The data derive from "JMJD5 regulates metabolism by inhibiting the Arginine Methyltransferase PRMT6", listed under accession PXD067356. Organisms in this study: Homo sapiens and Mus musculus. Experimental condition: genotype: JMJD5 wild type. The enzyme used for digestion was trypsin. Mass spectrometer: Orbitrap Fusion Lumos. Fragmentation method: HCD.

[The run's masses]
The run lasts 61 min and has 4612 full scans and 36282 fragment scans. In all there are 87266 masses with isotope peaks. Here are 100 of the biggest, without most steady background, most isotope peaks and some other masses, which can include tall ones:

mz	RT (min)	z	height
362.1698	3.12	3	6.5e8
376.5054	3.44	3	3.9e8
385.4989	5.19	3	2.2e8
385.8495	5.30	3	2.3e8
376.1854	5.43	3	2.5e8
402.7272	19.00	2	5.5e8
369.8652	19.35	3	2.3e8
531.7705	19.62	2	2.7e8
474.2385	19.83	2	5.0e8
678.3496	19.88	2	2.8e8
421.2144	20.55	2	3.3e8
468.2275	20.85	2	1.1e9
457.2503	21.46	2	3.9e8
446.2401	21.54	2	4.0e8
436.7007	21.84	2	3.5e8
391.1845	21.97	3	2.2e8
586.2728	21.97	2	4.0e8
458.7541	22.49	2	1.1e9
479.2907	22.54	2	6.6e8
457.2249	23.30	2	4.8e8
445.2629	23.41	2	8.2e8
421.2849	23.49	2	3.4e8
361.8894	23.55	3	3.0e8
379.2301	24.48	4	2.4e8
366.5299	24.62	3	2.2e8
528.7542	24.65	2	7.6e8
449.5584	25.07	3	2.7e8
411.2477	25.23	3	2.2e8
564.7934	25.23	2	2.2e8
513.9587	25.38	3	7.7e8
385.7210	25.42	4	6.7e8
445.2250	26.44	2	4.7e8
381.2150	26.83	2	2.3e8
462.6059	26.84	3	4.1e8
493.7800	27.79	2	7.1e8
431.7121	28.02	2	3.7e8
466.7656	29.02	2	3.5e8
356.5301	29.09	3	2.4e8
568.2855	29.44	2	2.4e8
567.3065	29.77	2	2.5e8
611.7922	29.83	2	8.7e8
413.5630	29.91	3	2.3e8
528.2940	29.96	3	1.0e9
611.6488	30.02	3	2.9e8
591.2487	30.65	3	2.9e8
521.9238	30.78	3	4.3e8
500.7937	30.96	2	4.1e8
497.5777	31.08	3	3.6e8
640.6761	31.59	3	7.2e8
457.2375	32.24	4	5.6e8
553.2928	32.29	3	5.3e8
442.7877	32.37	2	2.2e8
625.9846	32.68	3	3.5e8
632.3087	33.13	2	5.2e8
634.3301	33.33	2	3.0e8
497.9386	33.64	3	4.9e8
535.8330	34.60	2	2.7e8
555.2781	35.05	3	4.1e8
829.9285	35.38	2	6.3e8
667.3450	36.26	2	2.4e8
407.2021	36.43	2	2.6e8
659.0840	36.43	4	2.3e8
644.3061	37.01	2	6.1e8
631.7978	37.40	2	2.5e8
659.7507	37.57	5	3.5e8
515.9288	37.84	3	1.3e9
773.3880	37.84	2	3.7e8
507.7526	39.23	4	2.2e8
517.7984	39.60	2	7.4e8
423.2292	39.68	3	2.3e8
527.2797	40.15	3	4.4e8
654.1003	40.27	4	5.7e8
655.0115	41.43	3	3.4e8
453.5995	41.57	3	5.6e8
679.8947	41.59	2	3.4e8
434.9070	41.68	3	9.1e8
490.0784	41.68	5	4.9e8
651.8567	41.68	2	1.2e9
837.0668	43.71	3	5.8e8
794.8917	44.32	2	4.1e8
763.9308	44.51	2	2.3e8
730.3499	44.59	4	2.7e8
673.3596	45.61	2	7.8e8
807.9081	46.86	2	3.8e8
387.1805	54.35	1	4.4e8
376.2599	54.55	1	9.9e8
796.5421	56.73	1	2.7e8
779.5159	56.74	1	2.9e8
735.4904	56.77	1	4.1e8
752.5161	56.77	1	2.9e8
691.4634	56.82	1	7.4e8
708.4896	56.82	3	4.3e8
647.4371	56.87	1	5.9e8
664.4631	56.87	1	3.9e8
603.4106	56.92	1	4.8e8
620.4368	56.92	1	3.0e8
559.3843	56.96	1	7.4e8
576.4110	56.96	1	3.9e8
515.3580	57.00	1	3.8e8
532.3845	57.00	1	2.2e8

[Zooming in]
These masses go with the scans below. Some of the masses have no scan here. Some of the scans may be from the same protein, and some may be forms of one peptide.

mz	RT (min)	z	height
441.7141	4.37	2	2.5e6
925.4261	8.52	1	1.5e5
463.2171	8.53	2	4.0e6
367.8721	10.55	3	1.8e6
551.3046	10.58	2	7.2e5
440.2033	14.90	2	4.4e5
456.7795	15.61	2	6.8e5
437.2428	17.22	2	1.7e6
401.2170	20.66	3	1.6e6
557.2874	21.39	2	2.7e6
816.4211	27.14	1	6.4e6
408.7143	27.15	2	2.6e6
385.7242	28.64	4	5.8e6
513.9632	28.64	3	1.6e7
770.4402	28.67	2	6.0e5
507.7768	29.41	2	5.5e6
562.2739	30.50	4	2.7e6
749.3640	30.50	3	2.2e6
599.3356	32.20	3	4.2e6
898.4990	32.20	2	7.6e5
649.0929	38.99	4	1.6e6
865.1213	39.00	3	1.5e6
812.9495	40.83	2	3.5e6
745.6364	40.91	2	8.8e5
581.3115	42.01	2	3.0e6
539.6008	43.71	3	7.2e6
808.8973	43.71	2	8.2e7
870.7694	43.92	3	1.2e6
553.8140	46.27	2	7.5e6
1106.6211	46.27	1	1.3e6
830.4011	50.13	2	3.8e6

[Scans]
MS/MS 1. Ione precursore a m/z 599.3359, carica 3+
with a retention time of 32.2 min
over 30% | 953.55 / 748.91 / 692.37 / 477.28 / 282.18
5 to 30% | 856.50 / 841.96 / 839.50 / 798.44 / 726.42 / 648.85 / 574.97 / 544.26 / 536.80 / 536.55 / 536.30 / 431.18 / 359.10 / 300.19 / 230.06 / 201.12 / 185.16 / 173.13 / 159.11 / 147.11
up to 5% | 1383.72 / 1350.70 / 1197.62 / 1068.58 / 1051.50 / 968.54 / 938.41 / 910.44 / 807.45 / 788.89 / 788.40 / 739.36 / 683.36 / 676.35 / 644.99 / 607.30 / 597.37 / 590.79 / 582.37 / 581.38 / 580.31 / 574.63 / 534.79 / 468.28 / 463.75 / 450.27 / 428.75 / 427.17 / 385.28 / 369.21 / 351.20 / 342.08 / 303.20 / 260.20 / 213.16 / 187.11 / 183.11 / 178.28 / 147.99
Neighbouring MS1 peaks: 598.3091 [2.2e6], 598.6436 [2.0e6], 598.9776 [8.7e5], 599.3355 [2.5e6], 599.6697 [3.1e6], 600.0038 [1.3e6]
Candidates, best first:
1) LSVISVEDPPQRTAGVK, probability 0.99
Source protein: Electron transfer flavoprotein subunit beta (ETFB, P38117)
Labelled peaks: y1 (147.11), y3 (303.20), y8 (856.50), y8^2 (428.75), y9 (953.55), y9^2 (477.28), y10 (1068.58), y10^2 (534.79), y11 (1197.62), y12^2 (648.85), y13 (1383.72), y13^2 (692.37), y14^2 (748.91), y15^2 (798.44), y16^2 (841.96), b2 (201.12), b3 (300.19), y9-H2O^2 (468.28), y13-H2O^2 (683.36), b2-H2O (183.11), b3-H2O (282.18), a2 (173.13), int(SV-CO) (159.11), int(VI-CO) (185.16), int(SV) (187.11), int(VI) (213.16), int(SVED) (431.18)

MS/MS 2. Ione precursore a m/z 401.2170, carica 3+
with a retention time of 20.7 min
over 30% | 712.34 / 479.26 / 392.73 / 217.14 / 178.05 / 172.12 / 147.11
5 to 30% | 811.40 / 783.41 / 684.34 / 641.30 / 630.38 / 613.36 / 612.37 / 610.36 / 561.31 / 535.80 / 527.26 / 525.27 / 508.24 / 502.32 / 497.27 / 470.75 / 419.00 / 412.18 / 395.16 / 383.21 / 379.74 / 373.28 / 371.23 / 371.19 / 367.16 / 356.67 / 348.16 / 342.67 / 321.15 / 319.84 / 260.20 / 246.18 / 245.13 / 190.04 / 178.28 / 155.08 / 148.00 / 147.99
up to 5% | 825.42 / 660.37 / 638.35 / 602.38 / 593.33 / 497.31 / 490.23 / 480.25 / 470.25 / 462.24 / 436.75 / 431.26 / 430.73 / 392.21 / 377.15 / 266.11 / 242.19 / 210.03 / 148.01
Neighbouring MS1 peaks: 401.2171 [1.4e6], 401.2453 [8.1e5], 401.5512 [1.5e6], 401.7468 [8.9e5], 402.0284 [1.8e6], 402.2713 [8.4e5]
Candidates, best first:
1) MLPGRTDNAVK, probability 0.99
Source protein: Myb-related protein B (MYBL2, P10244)
Labelled peaks: y1 (147.11), y2 (246.18), y4 (431.26), y8^2 (430.73), y9^2 (479.26), y9^3 (319.84), y10^2 (535.80), b2 (245.13), y9-H2O^2 (470.25), y9-NH3^2 (470.75), b6-H2O (638.35), a2 (217.14), int(PGRTD) (527.26), int(PGRTDN) (641.30)

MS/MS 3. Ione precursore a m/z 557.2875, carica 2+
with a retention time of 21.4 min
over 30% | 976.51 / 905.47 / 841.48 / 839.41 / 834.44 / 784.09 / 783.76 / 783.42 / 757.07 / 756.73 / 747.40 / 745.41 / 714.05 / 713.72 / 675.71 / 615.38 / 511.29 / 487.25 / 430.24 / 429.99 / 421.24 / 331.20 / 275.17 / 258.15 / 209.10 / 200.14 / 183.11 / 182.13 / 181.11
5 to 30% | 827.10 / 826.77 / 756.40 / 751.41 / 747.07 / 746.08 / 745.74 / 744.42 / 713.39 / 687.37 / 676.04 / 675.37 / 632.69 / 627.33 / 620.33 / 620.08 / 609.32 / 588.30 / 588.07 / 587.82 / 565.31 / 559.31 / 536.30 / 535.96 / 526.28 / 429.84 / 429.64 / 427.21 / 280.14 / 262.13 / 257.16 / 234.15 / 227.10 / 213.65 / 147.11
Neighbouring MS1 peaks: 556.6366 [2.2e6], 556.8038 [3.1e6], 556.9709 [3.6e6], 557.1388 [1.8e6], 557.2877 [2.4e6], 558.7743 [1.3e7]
Candidates, best first:
1) HAAFVTPDQK, probability 0.99
Source protein: Myb-related protein B (MYBL2, P10244)
Labelled peaks: y1 (147.11), y2 (275.17), y4 (487.25), y5 (588.30), y6 (687.37), y7 (834.44), y8 (905.47), y9 (976.51), b2 (209.10), b3 (280.14), b4 (427.21), b5 (526.28), b6 (627.33), b8 (839.41), y2-H2O (257.16), y2-NH3 (258.15), b3-H2O (262.13), b6-H2O (609.32), a2 (181.11)

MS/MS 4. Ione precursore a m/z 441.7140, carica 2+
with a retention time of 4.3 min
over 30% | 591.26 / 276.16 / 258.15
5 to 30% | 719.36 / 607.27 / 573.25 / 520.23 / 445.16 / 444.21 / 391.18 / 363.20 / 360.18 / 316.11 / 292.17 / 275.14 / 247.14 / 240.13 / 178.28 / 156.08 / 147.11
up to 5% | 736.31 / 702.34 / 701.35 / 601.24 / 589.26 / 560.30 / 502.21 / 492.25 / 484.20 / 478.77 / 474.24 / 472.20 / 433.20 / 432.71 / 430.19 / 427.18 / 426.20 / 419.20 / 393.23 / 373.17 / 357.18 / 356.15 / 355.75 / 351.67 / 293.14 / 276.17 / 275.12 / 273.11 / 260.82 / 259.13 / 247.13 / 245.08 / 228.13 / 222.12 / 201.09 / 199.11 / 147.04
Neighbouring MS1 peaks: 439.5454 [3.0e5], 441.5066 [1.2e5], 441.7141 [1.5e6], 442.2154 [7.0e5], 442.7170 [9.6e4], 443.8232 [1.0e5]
Candidates, best first:
1) YKAEDEK, probability 0.99
Source protein: Heat shock cognate 71 kDa protein (HSPA8, P11142)
Labelled peaks: y1 (147.11), y2 (276.16), y3 (391.18), y4 (520.23), y5 (591.26), y6 (719.36), y6^2 (360.18), b2 (292.17), b3 (363.20), b4 (492.25), b5 (607.27), b6 (736.31), y2-H2O (258.15), y2-NH3 (259.13), y3-H2O (373.17), y4-H2O (502.21), y5-H2O (573.25), y6-H2O (701.35), y6-NH3 (702.34), y6-NH3^2 (351.67), b2-NH3 (275.14), b4-H2O (474.24), b5-H2O (589.26), precursor-H2O^2 (432.71), precursor-NH3^2 (433.20), int(AE) (201.09), int(ED) (245.08), int(AED) (316.11), int(KAED) (444.21), int(AEDE) (445.16)

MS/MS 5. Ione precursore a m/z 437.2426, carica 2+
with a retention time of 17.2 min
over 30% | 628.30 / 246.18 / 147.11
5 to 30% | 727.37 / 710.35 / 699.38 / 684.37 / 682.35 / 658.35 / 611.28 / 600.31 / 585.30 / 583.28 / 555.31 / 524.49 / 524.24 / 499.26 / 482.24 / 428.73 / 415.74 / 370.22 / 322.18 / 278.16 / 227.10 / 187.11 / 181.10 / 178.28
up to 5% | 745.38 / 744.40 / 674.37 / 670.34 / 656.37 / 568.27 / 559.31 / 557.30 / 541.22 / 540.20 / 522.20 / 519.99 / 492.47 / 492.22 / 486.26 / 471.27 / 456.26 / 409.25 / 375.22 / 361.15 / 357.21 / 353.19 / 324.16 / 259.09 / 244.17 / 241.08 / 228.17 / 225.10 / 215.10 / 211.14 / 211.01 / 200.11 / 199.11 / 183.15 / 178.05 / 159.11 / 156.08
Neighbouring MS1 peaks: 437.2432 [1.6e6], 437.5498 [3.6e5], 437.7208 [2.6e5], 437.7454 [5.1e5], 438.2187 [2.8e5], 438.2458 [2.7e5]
Candidates, best first:
1) [Carbamyl]-RAVEEVK, probability 0.90
Source protein: KH domain-containing RNA-binding protein QKI (QKI, Q96PU8) (or a close relative)
Labelled peaks: y1 (147.11), y2 (246.18), y3 (375.22), y6 (674.37), b1 (200.11), b3 (370.22), b4 (499.26), b5 (628.30), b6 (727.37), y2-H2O (228.17), y3-H2O (357.21), y4-H2O (486.26), b3-NH3 (353.19), b4-NH3 (482.24), b5-NH3 (611.28), b6-NH3 (710.35), a4 (471.27), a5 (600.31), a6 (699.38), precursor-NH3^2 (428.73), int(EE-H2O) (241.08), int(EE) (259.09)

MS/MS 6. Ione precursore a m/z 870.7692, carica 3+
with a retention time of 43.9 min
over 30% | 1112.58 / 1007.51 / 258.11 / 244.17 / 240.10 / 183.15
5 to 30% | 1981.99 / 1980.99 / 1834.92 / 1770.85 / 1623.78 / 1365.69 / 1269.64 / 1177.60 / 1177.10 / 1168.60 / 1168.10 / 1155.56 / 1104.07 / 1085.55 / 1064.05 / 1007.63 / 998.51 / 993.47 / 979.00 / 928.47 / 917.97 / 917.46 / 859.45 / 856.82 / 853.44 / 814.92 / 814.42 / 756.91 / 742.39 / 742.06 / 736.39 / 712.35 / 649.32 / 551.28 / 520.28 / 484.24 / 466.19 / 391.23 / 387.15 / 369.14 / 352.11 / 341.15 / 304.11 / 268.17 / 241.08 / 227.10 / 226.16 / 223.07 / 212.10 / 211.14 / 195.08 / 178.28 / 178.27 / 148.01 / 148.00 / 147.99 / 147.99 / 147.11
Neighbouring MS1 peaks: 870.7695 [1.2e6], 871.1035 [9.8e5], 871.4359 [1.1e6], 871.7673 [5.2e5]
Candidates, best first:
1) EQEPIGTDLDAVRTPEPLEEFPK, probability 0.99
Source protein: Myb-related protein B (MYBL2, P10244)
Labelled peaks: y1 (147.11), y2 (244.17), y3 (391.23), y4 (520.28), y5 (649.32), y7 (859.45), y9 (1085.55), y13^2 (756.91), y14^2 (814.42), y16^2 (928.47), y17^2 (979.00), y18^2 (1007.51), y19^2 (1064.05), y20^2 (1112.58), y20^3 (742.06), y21^2 (1177.10), b2 (258.11), b3 (387.15), y2-H2O (226.16), y10-H2O (1168.60), y18-H2O^2 (998.51), y20-NH3^2 (1104.07), y21-H2O^2 (1168.10), b2-H2O (240.10), b2-NH3 (241.08), b3-H2O (369.14), b4-H2O (466.19), int(PI-CO) (183.15), int(PI) (211.14), int(EP) (227.10), int(PIG) (268.17), int(PIGTD) (484.24), y20^3 isotope (742.39), y14^2 isotope (814.92), y21^2 isotope (1177.60)

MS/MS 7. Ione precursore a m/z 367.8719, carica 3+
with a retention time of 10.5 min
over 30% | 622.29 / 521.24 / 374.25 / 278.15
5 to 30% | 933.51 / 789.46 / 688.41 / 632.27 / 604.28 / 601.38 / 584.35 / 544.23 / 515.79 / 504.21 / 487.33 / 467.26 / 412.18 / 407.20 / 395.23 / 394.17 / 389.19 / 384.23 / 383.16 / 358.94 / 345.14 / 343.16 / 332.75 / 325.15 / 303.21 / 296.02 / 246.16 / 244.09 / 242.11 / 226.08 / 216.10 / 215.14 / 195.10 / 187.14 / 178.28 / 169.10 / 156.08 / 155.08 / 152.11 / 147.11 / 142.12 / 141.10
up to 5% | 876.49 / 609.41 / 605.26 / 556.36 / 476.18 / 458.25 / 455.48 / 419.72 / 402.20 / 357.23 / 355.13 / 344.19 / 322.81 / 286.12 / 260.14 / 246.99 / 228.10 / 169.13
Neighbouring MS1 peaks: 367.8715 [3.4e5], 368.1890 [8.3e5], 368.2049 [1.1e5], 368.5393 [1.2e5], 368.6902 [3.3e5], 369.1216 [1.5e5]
Candidates, best first:
1) APGSTSNLARK, probability 0.99
Source protein: G2 and S phase-expressed protein 1 (GTSE1, Q9NYZ3)
Labelled peaks: y1 (147.11), y2 (303.21), y3 (374.25), y4 (487.33), y5 (601.38), y6 (688.41), y7 (789.46), y7^2 (395.23), y8 (876.49), y9 (933.51), y9^2 (467.26), y10^2 (515.79), y10^3 (344.19), b2 (169.10), y3-NH3 (357.23), y5-NH3 (584.35), y9-H2O^2 (458.25), a2 (141.10), int(PGS) (242.11), int(PGST) (343.16), int(PGSTSN) (544.23)

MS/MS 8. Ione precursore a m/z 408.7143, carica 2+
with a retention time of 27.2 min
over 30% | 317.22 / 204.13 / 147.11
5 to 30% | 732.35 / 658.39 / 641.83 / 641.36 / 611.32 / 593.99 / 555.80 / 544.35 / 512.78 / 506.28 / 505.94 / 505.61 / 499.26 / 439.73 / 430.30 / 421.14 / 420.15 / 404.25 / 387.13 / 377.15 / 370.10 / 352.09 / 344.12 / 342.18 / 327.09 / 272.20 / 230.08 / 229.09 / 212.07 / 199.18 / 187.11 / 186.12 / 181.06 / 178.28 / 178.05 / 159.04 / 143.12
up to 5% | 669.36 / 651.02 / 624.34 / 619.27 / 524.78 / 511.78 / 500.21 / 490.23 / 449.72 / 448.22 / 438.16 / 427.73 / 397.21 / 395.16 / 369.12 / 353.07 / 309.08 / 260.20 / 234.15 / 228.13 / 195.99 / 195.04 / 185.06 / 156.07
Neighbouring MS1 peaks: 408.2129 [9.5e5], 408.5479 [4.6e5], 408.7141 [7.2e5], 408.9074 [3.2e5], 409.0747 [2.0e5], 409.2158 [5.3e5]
Candidates, best first:
1) [Carbamyl]-DNNLLGK, probability 0.90
Source protein: Heat shock cognate 71 kDa protein (HSPA8, P11142) (or a close relative)
Labelled peaks: y1 (147.11), y2 (204.13), y3 (317.22), y4 (430.30), y5 (544.35), y6 (658.39), b1 (159.04), b3 (387.13), b4 (500.21), y2-H2O (186.12), y2-NH3 (187.11), y6-NH3 (641.36), b3-H2O (369.12), b3-NH3 (370.10), int(NL) (228.13), int(NN) (229.09), int(NNL) (342.18)

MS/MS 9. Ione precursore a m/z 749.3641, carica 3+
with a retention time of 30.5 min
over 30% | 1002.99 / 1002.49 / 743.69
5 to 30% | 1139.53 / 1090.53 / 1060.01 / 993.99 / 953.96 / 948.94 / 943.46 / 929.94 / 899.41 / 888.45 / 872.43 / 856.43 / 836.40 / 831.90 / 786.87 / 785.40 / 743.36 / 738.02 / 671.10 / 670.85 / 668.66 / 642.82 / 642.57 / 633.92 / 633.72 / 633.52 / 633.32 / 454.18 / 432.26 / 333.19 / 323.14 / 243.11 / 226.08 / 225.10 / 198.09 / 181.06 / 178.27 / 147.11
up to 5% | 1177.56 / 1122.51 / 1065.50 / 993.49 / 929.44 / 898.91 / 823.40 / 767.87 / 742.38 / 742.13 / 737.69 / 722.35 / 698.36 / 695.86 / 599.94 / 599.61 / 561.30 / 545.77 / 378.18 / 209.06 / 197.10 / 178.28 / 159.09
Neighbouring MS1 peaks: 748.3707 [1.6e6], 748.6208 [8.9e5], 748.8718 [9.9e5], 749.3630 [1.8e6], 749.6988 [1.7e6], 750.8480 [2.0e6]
Candidates, best first:
1) QNPMIQRNSSFASSHEVWK, probability 0.99
Source protein: DNA-directed RNA polymerase III subunit RPC6 (POLR3F, Q9H1D9)
Labelled peaks: y1 (147.11), y2 (333.19), y3 (432.26), y4 (561.30), y5 (698.36), y6 (785.40), y7 (872.43), y8 (943.46), y9 (1090.53), y9^2 (545.77), y10 (1177.56), y13^2 (767.87), y14^2 (831.90), y15^2 (888.45), y16^2 (953.96), y17^2 (1002.49), y17^3 (668.66), b2 (243.11), y17-H2O^2 (993.49), y17-NH3^2 (993.99), b2-H2O (225.10), b2-NH3 (226.08), b3-NH3 (323.14), b4-NH3 (454.18), b10-NH3 (1139.53), b13-H2O^2 (722.35), b16-H2O^2 (898.91), b16-NH3^2 (899.41), b17-NH3^2 (948.94), precursor-H2O^3 (743.36), precursor-NH3^3 (743.69), immonium W (159.09), y17^2 isotope (1002.99)

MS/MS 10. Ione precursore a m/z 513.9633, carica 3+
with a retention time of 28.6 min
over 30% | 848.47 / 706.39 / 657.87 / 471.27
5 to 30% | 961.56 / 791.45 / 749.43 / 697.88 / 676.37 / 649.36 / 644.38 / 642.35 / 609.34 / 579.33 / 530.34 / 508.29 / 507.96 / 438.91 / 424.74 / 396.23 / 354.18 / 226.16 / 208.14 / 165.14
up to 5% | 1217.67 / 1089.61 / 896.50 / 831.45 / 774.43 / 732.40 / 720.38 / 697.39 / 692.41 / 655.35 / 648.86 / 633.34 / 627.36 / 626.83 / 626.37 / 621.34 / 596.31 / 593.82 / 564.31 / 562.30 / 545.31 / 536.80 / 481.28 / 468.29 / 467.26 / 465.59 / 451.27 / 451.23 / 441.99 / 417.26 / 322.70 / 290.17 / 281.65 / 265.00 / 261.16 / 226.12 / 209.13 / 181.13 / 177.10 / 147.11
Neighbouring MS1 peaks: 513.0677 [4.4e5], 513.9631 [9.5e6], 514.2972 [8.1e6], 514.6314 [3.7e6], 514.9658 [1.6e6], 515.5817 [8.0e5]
Candidates, best first:
1) KPPGAQLGFNIRGGK, probability 0.99
Source protein: PDZ domain-containing protein 11 (PDZD11, Q5EBL8)
Labelled peaks: y1 (147.11), y3 (261.16), y4 (417.26), y5 (530.34), y6 (644.38), y6^2 (322.70), y7 (791.45), y7^2 (396.23), y8 (848.47), y8^2 (424.74), y9 (961.56), y9^2 (481.28), y10 (1089.61), y10^2 (545.31), y12 (1217.67), y12^2 (609.34), y13^2 (657.87), y13^3 (438.91), y14^2 (706.39), y14^3 (471.27), b2 (226.16), b5 (451.27), b6 (579.33), b6^2 (290.17), b7 (692.41), b8 (749.43), b9 (896.50), b14^2 (697.39), y6-NH3 (627.36), y7-NH3 (774.43), y8-NH3 (831.45), y10-NH3^2 (536.80), y13-NH3^2 (649.36), y14-NH3^2 (697.88), b2-H2O (208.14), b6-NH3 (562.30), b6-NH3^2 (281.65), b8-NH3 (732.40), precursor-H2O^3 (507.96), precursor-NH3^3 (508.29), int(PGA) (226.12), int(PGAQ) (354.18), int(PPGAQ) (451.23), int(PGAQL) (467.26), int(PPGAQL) (564.31)

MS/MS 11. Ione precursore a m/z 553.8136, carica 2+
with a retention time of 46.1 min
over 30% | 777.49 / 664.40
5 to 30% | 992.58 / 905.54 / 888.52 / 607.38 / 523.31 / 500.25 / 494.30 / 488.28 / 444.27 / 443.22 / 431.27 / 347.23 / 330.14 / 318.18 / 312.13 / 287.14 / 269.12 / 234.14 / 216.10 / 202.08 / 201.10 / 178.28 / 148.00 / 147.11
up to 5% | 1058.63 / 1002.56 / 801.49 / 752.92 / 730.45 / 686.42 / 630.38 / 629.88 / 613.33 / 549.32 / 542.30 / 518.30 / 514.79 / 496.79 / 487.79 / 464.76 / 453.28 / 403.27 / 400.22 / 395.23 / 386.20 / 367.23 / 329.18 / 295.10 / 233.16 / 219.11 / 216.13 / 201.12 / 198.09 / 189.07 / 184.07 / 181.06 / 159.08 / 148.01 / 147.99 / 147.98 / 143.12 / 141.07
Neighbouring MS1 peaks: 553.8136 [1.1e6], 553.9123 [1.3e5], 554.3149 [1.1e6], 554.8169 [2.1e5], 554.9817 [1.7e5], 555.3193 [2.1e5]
Candidates, best first:
1) [Carbamyl]-ASQLGIFISK, probability 0.90
Source protein: PDZ domain-containing protein 11 (PDZD11, Q5EBL8)
Labelled peaks: y1 (147.11), y2 (234.14), y3 (347.23), y4 (494.30), y5 (607.38), y6 (664.40), y7 (777.49), y8 (905.54), y8^2 (453.28), y9 (992.58), y9^2 (496.79), b2 (202.08), b3 (330.14), b4 (443.22), b5 (500.25), b6 (613.33), y2-H2O (216.13), y8-NH3 (888.52), y8-H2O^2 (444.27), y9-H2O^2 (487.79), y9-NH3^2 (488.28), b2-H2O (184.07), b3-H2O (312.13), int(SQ-H2O) (198.09), int(IS) (201.12), int(SQ) (216.10), int(GIF) (318.18), int(SQL) (329.18), int(SQLG) (386.20), int(LGIF) (431.27)

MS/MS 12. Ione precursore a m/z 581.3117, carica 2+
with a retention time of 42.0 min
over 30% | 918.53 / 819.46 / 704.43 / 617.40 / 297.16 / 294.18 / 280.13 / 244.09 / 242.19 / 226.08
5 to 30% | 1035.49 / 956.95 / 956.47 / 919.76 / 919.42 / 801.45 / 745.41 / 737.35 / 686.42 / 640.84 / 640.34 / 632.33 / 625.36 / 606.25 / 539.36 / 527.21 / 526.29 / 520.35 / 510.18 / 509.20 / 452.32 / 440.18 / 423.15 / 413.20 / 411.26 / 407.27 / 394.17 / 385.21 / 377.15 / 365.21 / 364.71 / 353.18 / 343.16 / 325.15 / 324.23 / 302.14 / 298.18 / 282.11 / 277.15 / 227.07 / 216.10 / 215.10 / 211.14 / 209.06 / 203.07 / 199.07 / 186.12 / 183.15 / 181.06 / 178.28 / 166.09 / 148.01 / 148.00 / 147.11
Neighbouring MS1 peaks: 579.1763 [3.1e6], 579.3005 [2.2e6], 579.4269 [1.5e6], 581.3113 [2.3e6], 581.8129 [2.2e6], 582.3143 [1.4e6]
Candidates, best first:
1) ENVDSPLLKF, probability 0.99
Source protein: G2 and S phase-expressed protein 1 (GTSE1, Q9NYZ3)
Labelled peaks: y1 (166.09), y2 (294.18), y3 (407.27), y4 (520.35), y5 (617.40), y6 (704.43), y7 (819.46), y8 (918.53), b2 (244.09), b3 (343.16), y2-NH3 (277.15), y6-H2O (686.42), y7-H2O (801.45), b2-H2O (226.08), b2-NH3 (227.07), b3-H2O (325.15), b4-H2O (440.18), b5-H2O (527.21), b7-H2O (737.35), a2 (216.10), int(PL-CO) (183.15), int(DS) (203.07), int(PL) (211.14), int(VD) (215.10), int(LK) (242.19), int(SPL) (298.18), int(VDS) (302.14), int(PLL) (324.23), int(SPLL) (411.26), int(DSPL) (413.20), int(PLLK) (452.32)

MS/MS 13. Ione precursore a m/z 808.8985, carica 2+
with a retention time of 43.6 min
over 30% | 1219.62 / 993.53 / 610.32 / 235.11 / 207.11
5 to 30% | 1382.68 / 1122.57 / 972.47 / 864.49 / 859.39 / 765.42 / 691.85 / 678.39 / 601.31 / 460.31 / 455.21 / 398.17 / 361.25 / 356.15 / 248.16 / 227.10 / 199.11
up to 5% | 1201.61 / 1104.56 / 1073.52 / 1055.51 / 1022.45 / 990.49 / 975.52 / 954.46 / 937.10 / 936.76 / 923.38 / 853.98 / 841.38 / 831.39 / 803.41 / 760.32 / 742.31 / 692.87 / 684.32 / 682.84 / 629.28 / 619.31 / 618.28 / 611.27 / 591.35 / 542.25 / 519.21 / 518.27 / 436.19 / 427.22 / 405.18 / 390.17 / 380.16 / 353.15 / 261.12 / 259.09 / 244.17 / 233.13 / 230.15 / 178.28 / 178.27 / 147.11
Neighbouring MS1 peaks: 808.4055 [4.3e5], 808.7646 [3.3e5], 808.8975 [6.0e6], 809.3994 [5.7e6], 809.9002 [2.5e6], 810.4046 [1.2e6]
Candidates, best first:
1) SFYPEEVSSMVLTK, probability 0.99
Source protein: Heat shock cognate 71 kDa protein (HSPA8, P11142)
Labelled peaks: y1 (147.11), y2 (248.16), y3 (361.25), y4 (460.31), y5 (591.35), y6 (678.39), y7 (765.42), y8 (864.49), y9 (993.53), y10 (1122.57), y11 (1219.62), y11^2 (610.32), y12 (1382.68), y12^2 (691.85), b2 (235.11), b3 (398.17), y2-H2O (230.15), y9-H2O (975.52), y10-H2O (1104.56), y11-H2O (1201.61), y11-H2O^2 (601.31), y12-H2O^2 (682.84), b3-H2O (380.16), a2 (207.11), int(PE-CO) (199.11), int(PE) (227.10), int(YP-CO) (233.13), int(EE) (259.09), int(YP) (261.12), int(PEE) (356.15), int(YPE) (390.17), int(VSSM) (405.18), int(PEEV) (455.21), int(YPEE) (519.21), int(PEEVS) (542.25), int(PEEVSS) (629.28)

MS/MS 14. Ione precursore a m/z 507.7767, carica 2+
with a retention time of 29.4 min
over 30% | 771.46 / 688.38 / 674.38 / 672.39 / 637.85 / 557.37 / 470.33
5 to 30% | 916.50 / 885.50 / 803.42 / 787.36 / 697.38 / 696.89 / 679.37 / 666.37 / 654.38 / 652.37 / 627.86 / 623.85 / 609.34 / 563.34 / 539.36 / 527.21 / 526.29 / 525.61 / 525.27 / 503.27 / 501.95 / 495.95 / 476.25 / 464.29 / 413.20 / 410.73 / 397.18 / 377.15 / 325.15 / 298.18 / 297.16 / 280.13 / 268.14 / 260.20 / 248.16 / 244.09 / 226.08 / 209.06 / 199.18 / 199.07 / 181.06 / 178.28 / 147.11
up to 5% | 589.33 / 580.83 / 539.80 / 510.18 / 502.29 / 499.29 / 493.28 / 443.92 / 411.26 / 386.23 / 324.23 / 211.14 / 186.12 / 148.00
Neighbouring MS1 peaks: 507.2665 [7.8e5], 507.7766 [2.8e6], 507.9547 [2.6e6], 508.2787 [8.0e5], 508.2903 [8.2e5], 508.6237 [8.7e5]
Relative to scan 12, this peptide measures about 147.07 Da lighter. Shared peaks include scan 12's b2. Moved by the same mass: scan 12's y2 to 147.11 (y1 here), y3 to 260.20 (y2 here), y5 to 470.33 (y4 here), y6 to 557.37 (y5 here), y7 to 672.39 (y6 here).
Candidates, best first:
1) ENVDSPLLK, probability 0.99
Source protein: G2 and S phase-expressed protein 1 (GTSE1, Q9NYZ3)
Labelled peaks: y1 (147.11), y2 (260.20), y4 (470.33), y5 (557.37), y6 (672.39), y7 (771.46), y7^2 (386.23), y8 (885.50), b2 (244.09), y5-H2O (539.36), y6-H2O (654.38), b2-H2O (226.08), b3-H2O (325.15), b5-H2O (527.21), int(PL) (211.14), int(SPL) (298.18), int(PLL) (324.23), int(SPLL) (411.26), int(DSPL) (413.20)

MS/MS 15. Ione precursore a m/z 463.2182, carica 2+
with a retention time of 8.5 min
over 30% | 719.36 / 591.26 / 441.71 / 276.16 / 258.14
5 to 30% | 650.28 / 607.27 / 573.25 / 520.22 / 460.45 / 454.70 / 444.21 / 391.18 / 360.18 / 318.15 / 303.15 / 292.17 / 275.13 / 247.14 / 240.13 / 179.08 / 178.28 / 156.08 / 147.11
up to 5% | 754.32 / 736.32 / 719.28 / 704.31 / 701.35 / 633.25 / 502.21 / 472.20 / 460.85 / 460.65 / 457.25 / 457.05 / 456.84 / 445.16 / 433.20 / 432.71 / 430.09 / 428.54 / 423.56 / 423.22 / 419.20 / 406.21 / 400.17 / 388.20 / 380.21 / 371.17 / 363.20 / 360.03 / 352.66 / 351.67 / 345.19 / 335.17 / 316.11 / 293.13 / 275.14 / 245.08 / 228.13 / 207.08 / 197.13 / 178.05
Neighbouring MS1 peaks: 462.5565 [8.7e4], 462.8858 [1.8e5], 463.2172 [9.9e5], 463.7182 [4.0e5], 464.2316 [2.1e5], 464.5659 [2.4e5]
Relative to scan 4, the neutral mass is about 43.01 Da heavier. Shared peaks include scan 4's y1, y2, y3, y4, y5, y6 and y6^2. Shifted by that mass: that scan's b2 to 335.17, b3 to 406.21, b5 to 650.28.
Candidates, best first:
1) [Carbamyl]-YKAEDEK, probability 0.90
Source protein: Heat shock cognate 71 kDa protein (HSPA8, P11142)
Labelled peaks: y1 (147.11), y2 (276.16), y3 (391.18), y4 (520.22), y5 (591.26), y6 (719.36), y6^2 (360.18), b1 (207.08), b2 (335.17), b3 (406.21), b5 (650.28), y2-H2O (258.14), y4-H2O (502.21), y5-H2O (573.25), y6-H2O (701.35), y6-NH3^2 (351.67), b2-NH3 (318.15), b3-H2O (388.20), b5-NH3 (633.25), a1 (179.08), precursor-NH3^2 (454.70), int(ED) (245.08), int(AED) (316.11), int(KAED) (444.21), int(AEDE) (445.16)

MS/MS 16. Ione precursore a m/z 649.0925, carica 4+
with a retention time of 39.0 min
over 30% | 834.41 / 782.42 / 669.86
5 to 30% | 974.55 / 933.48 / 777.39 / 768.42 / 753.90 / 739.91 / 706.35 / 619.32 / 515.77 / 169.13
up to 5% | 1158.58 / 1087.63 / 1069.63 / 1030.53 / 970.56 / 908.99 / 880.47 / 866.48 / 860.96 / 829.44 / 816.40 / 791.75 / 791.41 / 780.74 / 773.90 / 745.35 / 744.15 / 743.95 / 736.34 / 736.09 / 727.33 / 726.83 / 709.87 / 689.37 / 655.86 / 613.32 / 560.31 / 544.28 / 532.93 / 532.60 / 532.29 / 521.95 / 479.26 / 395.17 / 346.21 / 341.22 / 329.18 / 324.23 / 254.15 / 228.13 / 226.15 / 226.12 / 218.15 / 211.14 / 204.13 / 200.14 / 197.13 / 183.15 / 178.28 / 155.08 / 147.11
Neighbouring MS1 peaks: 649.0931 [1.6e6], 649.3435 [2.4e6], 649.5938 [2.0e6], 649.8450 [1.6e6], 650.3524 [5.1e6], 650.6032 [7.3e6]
Candidates, best first:
1) SGRMGPAMLRPALPAGPVGASSWQAK, probability 0.99
Source protein: G2 and S phase-expressed protein 1 (GTSE1, Q9NYZ3)
Labelled peaks: y1 (147.11), y2 (218.15), y3 (346.21), y4 (532.29), y5 (619.32), y6 (706.35), y7 (777.39), y8 (834.41), y9 (933.48), y10 (1030.53), y10^2 (515.77), y11^2 (544.28), y12 (1158.58), b12^2 (613.32), b13^2 (669.86), b14^3 (479.26), b15^2 (753.90), b16^2 (782.42), b16^3 (521.95), b18^2 (880.47), b19^2 (908.99), y2-H2O (200.14), y3-NH3 (329.18), y8-H2O (816.40), b14-NH3^2 (709.87), b16-NH3^2 (773.90), int(GP) (155.08), int(PV-CO) (169.13), int(LP-CO) (183.15), int(PV) (197.13), int(LP) (211.14), int(GPA) (226.12), int(VGA) (228.13), int(GPV) (254.15)

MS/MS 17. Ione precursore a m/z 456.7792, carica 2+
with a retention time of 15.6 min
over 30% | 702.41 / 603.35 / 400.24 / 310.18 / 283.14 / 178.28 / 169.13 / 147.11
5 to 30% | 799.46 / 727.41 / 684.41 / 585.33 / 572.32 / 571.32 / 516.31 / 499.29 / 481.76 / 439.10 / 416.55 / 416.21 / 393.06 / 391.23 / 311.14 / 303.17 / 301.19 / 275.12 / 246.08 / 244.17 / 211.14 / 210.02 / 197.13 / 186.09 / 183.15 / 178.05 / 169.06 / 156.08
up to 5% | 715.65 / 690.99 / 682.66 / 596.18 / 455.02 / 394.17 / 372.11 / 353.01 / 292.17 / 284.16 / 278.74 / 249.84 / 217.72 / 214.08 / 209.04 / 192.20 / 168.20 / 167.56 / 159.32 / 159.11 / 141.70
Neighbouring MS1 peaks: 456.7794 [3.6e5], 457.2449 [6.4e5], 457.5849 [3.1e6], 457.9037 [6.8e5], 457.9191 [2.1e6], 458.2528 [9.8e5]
Candidates, best first:
1) LPVSSKPGK, probability 0.99
Source protein: Replication factor C subunit 1 (RFC1, P35251)
Labelled peaks: y1 (147.11), y3 (301.19), y5 (516.31), y6 (603.35), y7 (702.41), y8 (799.46), y8^2 (400.24), b2 (211.14), y3-NH3 (284.16), y5-NH3 (499.29), y6-H2O (585.33), y7-H2O (684.41), y8-H2O^2 (391.23), a2 (183.15), int(PV-CO) (169.13), int(PV) (197.13), int(SSK) (303.17)

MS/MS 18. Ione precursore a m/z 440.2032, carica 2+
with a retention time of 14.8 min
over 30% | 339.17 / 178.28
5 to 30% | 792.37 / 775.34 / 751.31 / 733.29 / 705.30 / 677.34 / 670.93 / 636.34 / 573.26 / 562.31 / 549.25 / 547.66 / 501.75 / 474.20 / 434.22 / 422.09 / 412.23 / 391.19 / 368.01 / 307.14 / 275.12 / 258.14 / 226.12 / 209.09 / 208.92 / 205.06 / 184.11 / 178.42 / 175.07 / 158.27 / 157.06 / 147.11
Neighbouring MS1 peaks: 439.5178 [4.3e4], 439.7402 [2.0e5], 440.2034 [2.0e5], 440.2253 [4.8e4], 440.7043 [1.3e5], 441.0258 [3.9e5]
Candidates, best first:
1) SDKNQC[Carbamidomethyl]K, probability 0.40
2) SKDNQC[Carbamidomethyl]K, probability 0.35
3) something else, probability 0.25
Labelled peaks, taking the likeliest candidate: y1 (147.11), y2 (307.14), y4 (549.25), y4^2 (275.12), y5 (677.34), y5^2 (339.17), y6 (792.37), b5 (573.26), b6 (733.29), y6-NH3 (775.34), a2 (175.07), a6 (705.30)

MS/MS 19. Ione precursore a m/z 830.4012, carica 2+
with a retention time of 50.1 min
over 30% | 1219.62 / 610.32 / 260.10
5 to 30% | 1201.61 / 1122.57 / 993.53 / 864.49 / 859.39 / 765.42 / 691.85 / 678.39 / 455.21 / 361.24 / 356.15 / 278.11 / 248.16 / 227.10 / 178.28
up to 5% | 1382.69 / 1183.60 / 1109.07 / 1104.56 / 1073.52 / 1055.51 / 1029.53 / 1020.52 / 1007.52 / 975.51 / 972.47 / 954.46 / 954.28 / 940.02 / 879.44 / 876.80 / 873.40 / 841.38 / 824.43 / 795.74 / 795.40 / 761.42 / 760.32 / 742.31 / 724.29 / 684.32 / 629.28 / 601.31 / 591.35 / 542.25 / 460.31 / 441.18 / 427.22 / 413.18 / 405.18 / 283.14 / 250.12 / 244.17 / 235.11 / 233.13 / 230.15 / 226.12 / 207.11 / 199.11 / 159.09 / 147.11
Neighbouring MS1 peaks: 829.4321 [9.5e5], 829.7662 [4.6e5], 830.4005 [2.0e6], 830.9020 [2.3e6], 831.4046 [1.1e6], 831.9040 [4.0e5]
Against scan 13, this peptide measures about 43.01 Da heavier. The peaks in common include scan 13's y7, y8, y9, y10, y11, y11^2, y12 and y12^2. Moved by the same mass: scan 13's b2 to 278.11, b3 to 441.18.
Candidates, best first:
1) [Carbamyl]-SFYPEEVSSMVLTK, probability 0.90
Source protein: Heat shock cognate 71 kDa protein (HSPA8, P11142)
Labelled peaks: y1 (147.11), y2 (248.16), y3 (361.24), y4 (460.31), y5 (591.35), y6 (678.39), y7 (765.42), y8 (864.49), y9 (993.53), y10 (1122.57), y11 (1219.62), y11^2 (610.32), y12 (1382.69), y12^2 (691.85), b2 (278.11), b3 (441.18), y2-H2O (230.15), y9-H2O (975.51), y10-H2O (1104.56), y11-H2O (1201.61), y11-H2O^2 (601.31), b2-H2O (260.10), a2 (250.12), a3 (413.18), int(PE-CO) (199.11), int(PE) (227.10), int(PEE) (356.15), int(VSSM) (405.18), int(PEEV) (455.21), int(PEEVS) (542.25), int(PEEVSS) (629.28)

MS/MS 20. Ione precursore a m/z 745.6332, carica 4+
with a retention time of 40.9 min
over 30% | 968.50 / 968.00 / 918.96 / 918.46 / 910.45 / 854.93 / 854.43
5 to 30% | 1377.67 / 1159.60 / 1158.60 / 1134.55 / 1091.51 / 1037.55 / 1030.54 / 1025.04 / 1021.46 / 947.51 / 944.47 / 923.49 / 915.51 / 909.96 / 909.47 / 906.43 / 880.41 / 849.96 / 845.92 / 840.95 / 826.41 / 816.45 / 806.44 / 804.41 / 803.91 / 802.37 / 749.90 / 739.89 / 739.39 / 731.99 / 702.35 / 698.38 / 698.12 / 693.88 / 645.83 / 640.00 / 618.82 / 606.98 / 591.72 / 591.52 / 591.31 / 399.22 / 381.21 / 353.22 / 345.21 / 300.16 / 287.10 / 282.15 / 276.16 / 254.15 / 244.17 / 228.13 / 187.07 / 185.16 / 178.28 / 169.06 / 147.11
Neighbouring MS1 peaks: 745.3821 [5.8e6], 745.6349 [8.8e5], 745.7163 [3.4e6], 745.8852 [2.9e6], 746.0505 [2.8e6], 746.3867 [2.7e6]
Candidates, best first:
1) RRVALSPVTENSTSLSFLDSC[Carbamidomethyl]NSLTPK, probability 0.90
Source protein: Myb-related protein B (MYBL2, P10244)
Labelled peaks: y1 (147.11), y2 (244.17), y3 (345.21), y8 (906.43), y9 (1021.46), y10 (1134.55), b14^2 (749.90), b15^2 (806.44), b16^2 (849.96), b17^2 (923.49), b19^2 (1037.55), y7-NH3 (802.37), y15-H2O^2 (826.41), b16-H2O^2 (840.95)
Another precursor seems to contribute: ISMQDVDLSLGSPK/2 at m/z 745.38, with y8 (816.45), y9 (915.51), y10 (1030.54), y11 (1158.60)

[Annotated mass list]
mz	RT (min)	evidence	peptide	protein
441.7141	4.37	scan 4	YKAEDEK	HSPA8
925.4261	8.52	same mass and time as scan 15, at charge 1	[Carbamyl]-YKAEDEK	HSPA8
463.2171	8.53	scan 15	[Carbamyl]-YKAEDEK	HSPA8
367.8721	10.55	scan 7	APGSTSNLARK	GTSE1
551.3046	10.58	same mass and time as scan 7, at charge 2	APGSTSNLARK	GTSE1
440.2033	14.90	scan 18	SDKNQC[Carbamidomethyl]K (only a guess)	-
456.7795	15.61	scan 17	LPVSSKPGK	RFC1
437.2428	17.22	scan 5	[Carbamyl]-RAVEEVK	QKI (or a close relative)
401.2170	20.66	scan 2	MLPGRTDNAVK	MYBL2
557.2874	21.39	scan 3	HAAFVTPDQK	MYBL2
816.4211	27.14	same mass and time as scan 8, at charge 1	[Carbamyl]-DNNLLGK	HSPA8 (or a close relative)
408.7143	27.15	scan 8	[Carbamyl]-DNNLLGK	HSPA8 (or a close relative)
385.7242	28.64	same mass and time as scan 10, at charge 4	KPPGAQLGFNIRGGK	PDZD11
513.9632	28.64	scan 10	KPPGAQLGFNIRGGK	PDZD11
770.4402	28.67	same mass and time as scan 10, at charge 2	KPPGAQLGFNIRGGK	PDZD11
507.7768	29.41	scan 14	ENVDSPLLK	GTSE1
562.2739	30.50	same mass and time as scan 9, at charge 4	QNPMIQRNSSFASSHEVWK	POLR3F
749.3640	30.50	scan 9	QNPMIQRNSSFASSHEVWK	POLR3F
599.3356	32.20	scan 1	LSVISVEDPPQRTAGVK	ETFB
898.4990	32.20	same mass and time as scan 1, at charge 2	LSVISVEDPPQRTAGVK	ETFB
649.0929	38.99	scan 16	SGRMGPAMLRPALPAGPVGASSWQAK	GTSE1
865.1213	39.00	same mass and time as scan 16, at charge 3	SGRMGPAMLRPALPAGPVGASSWQAK	GTSE1
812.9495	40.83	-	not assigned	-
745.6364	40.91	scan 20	RRVALSPVTENSTSLSFLDSC[Carbamidomethyl]NSLTPK	MYBL2
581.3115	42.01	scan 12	ENVDSPLLKF	GTSE1
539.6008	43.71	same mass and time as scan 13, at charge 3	SFYPEEVSSMVLTK	HSPA8
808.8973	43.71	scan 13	SFYPEEVSSMVLTK	HSPA8
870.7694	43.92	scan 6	EQEPIGTDLDAVRTPEPLEEFPK	MYBL2
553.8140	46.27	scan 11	[Carbamyl]-ASQLGIFISK	PDZD11
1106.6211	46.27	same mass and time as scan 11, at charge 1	[Carbamyl]-ASQLGIFISK	PDZD11
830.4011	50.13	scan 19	[Carbamyl]-SFYPEEVSSMVLTK	HSPA8

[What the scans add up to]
- Scans 2, 3, 6 and 20: 4 peptides of Myb-related protein B (MYBL2, P10244). These scans cover residues 163-173, 253-275, 416-442 and 500-509 of its 700 residues.
- Scans 4, 8, 13, 15 and 19: 3 peptides of Heat shock cognate 71 kDa protein (HSPA8, P11142). These scans cover residues 113-126, 452-458 and 525-531 of its 646 residues. 1 of the peptides could also come from a close relative.
- Scans 7, 12, 14 and 16: 4 peptides of G2 and S phase-expressed protein 1 (GTSE1, Q9NYZ3). These scans cover residues 319-329, 373-398 and 730-739 of its 739 residues.
- Scans 10 and 11: 2 peptides of PDZ domain-containing protein 11 (PDZD11, Q5EBL8). These scans cover residues 52-76 of its 140 residues.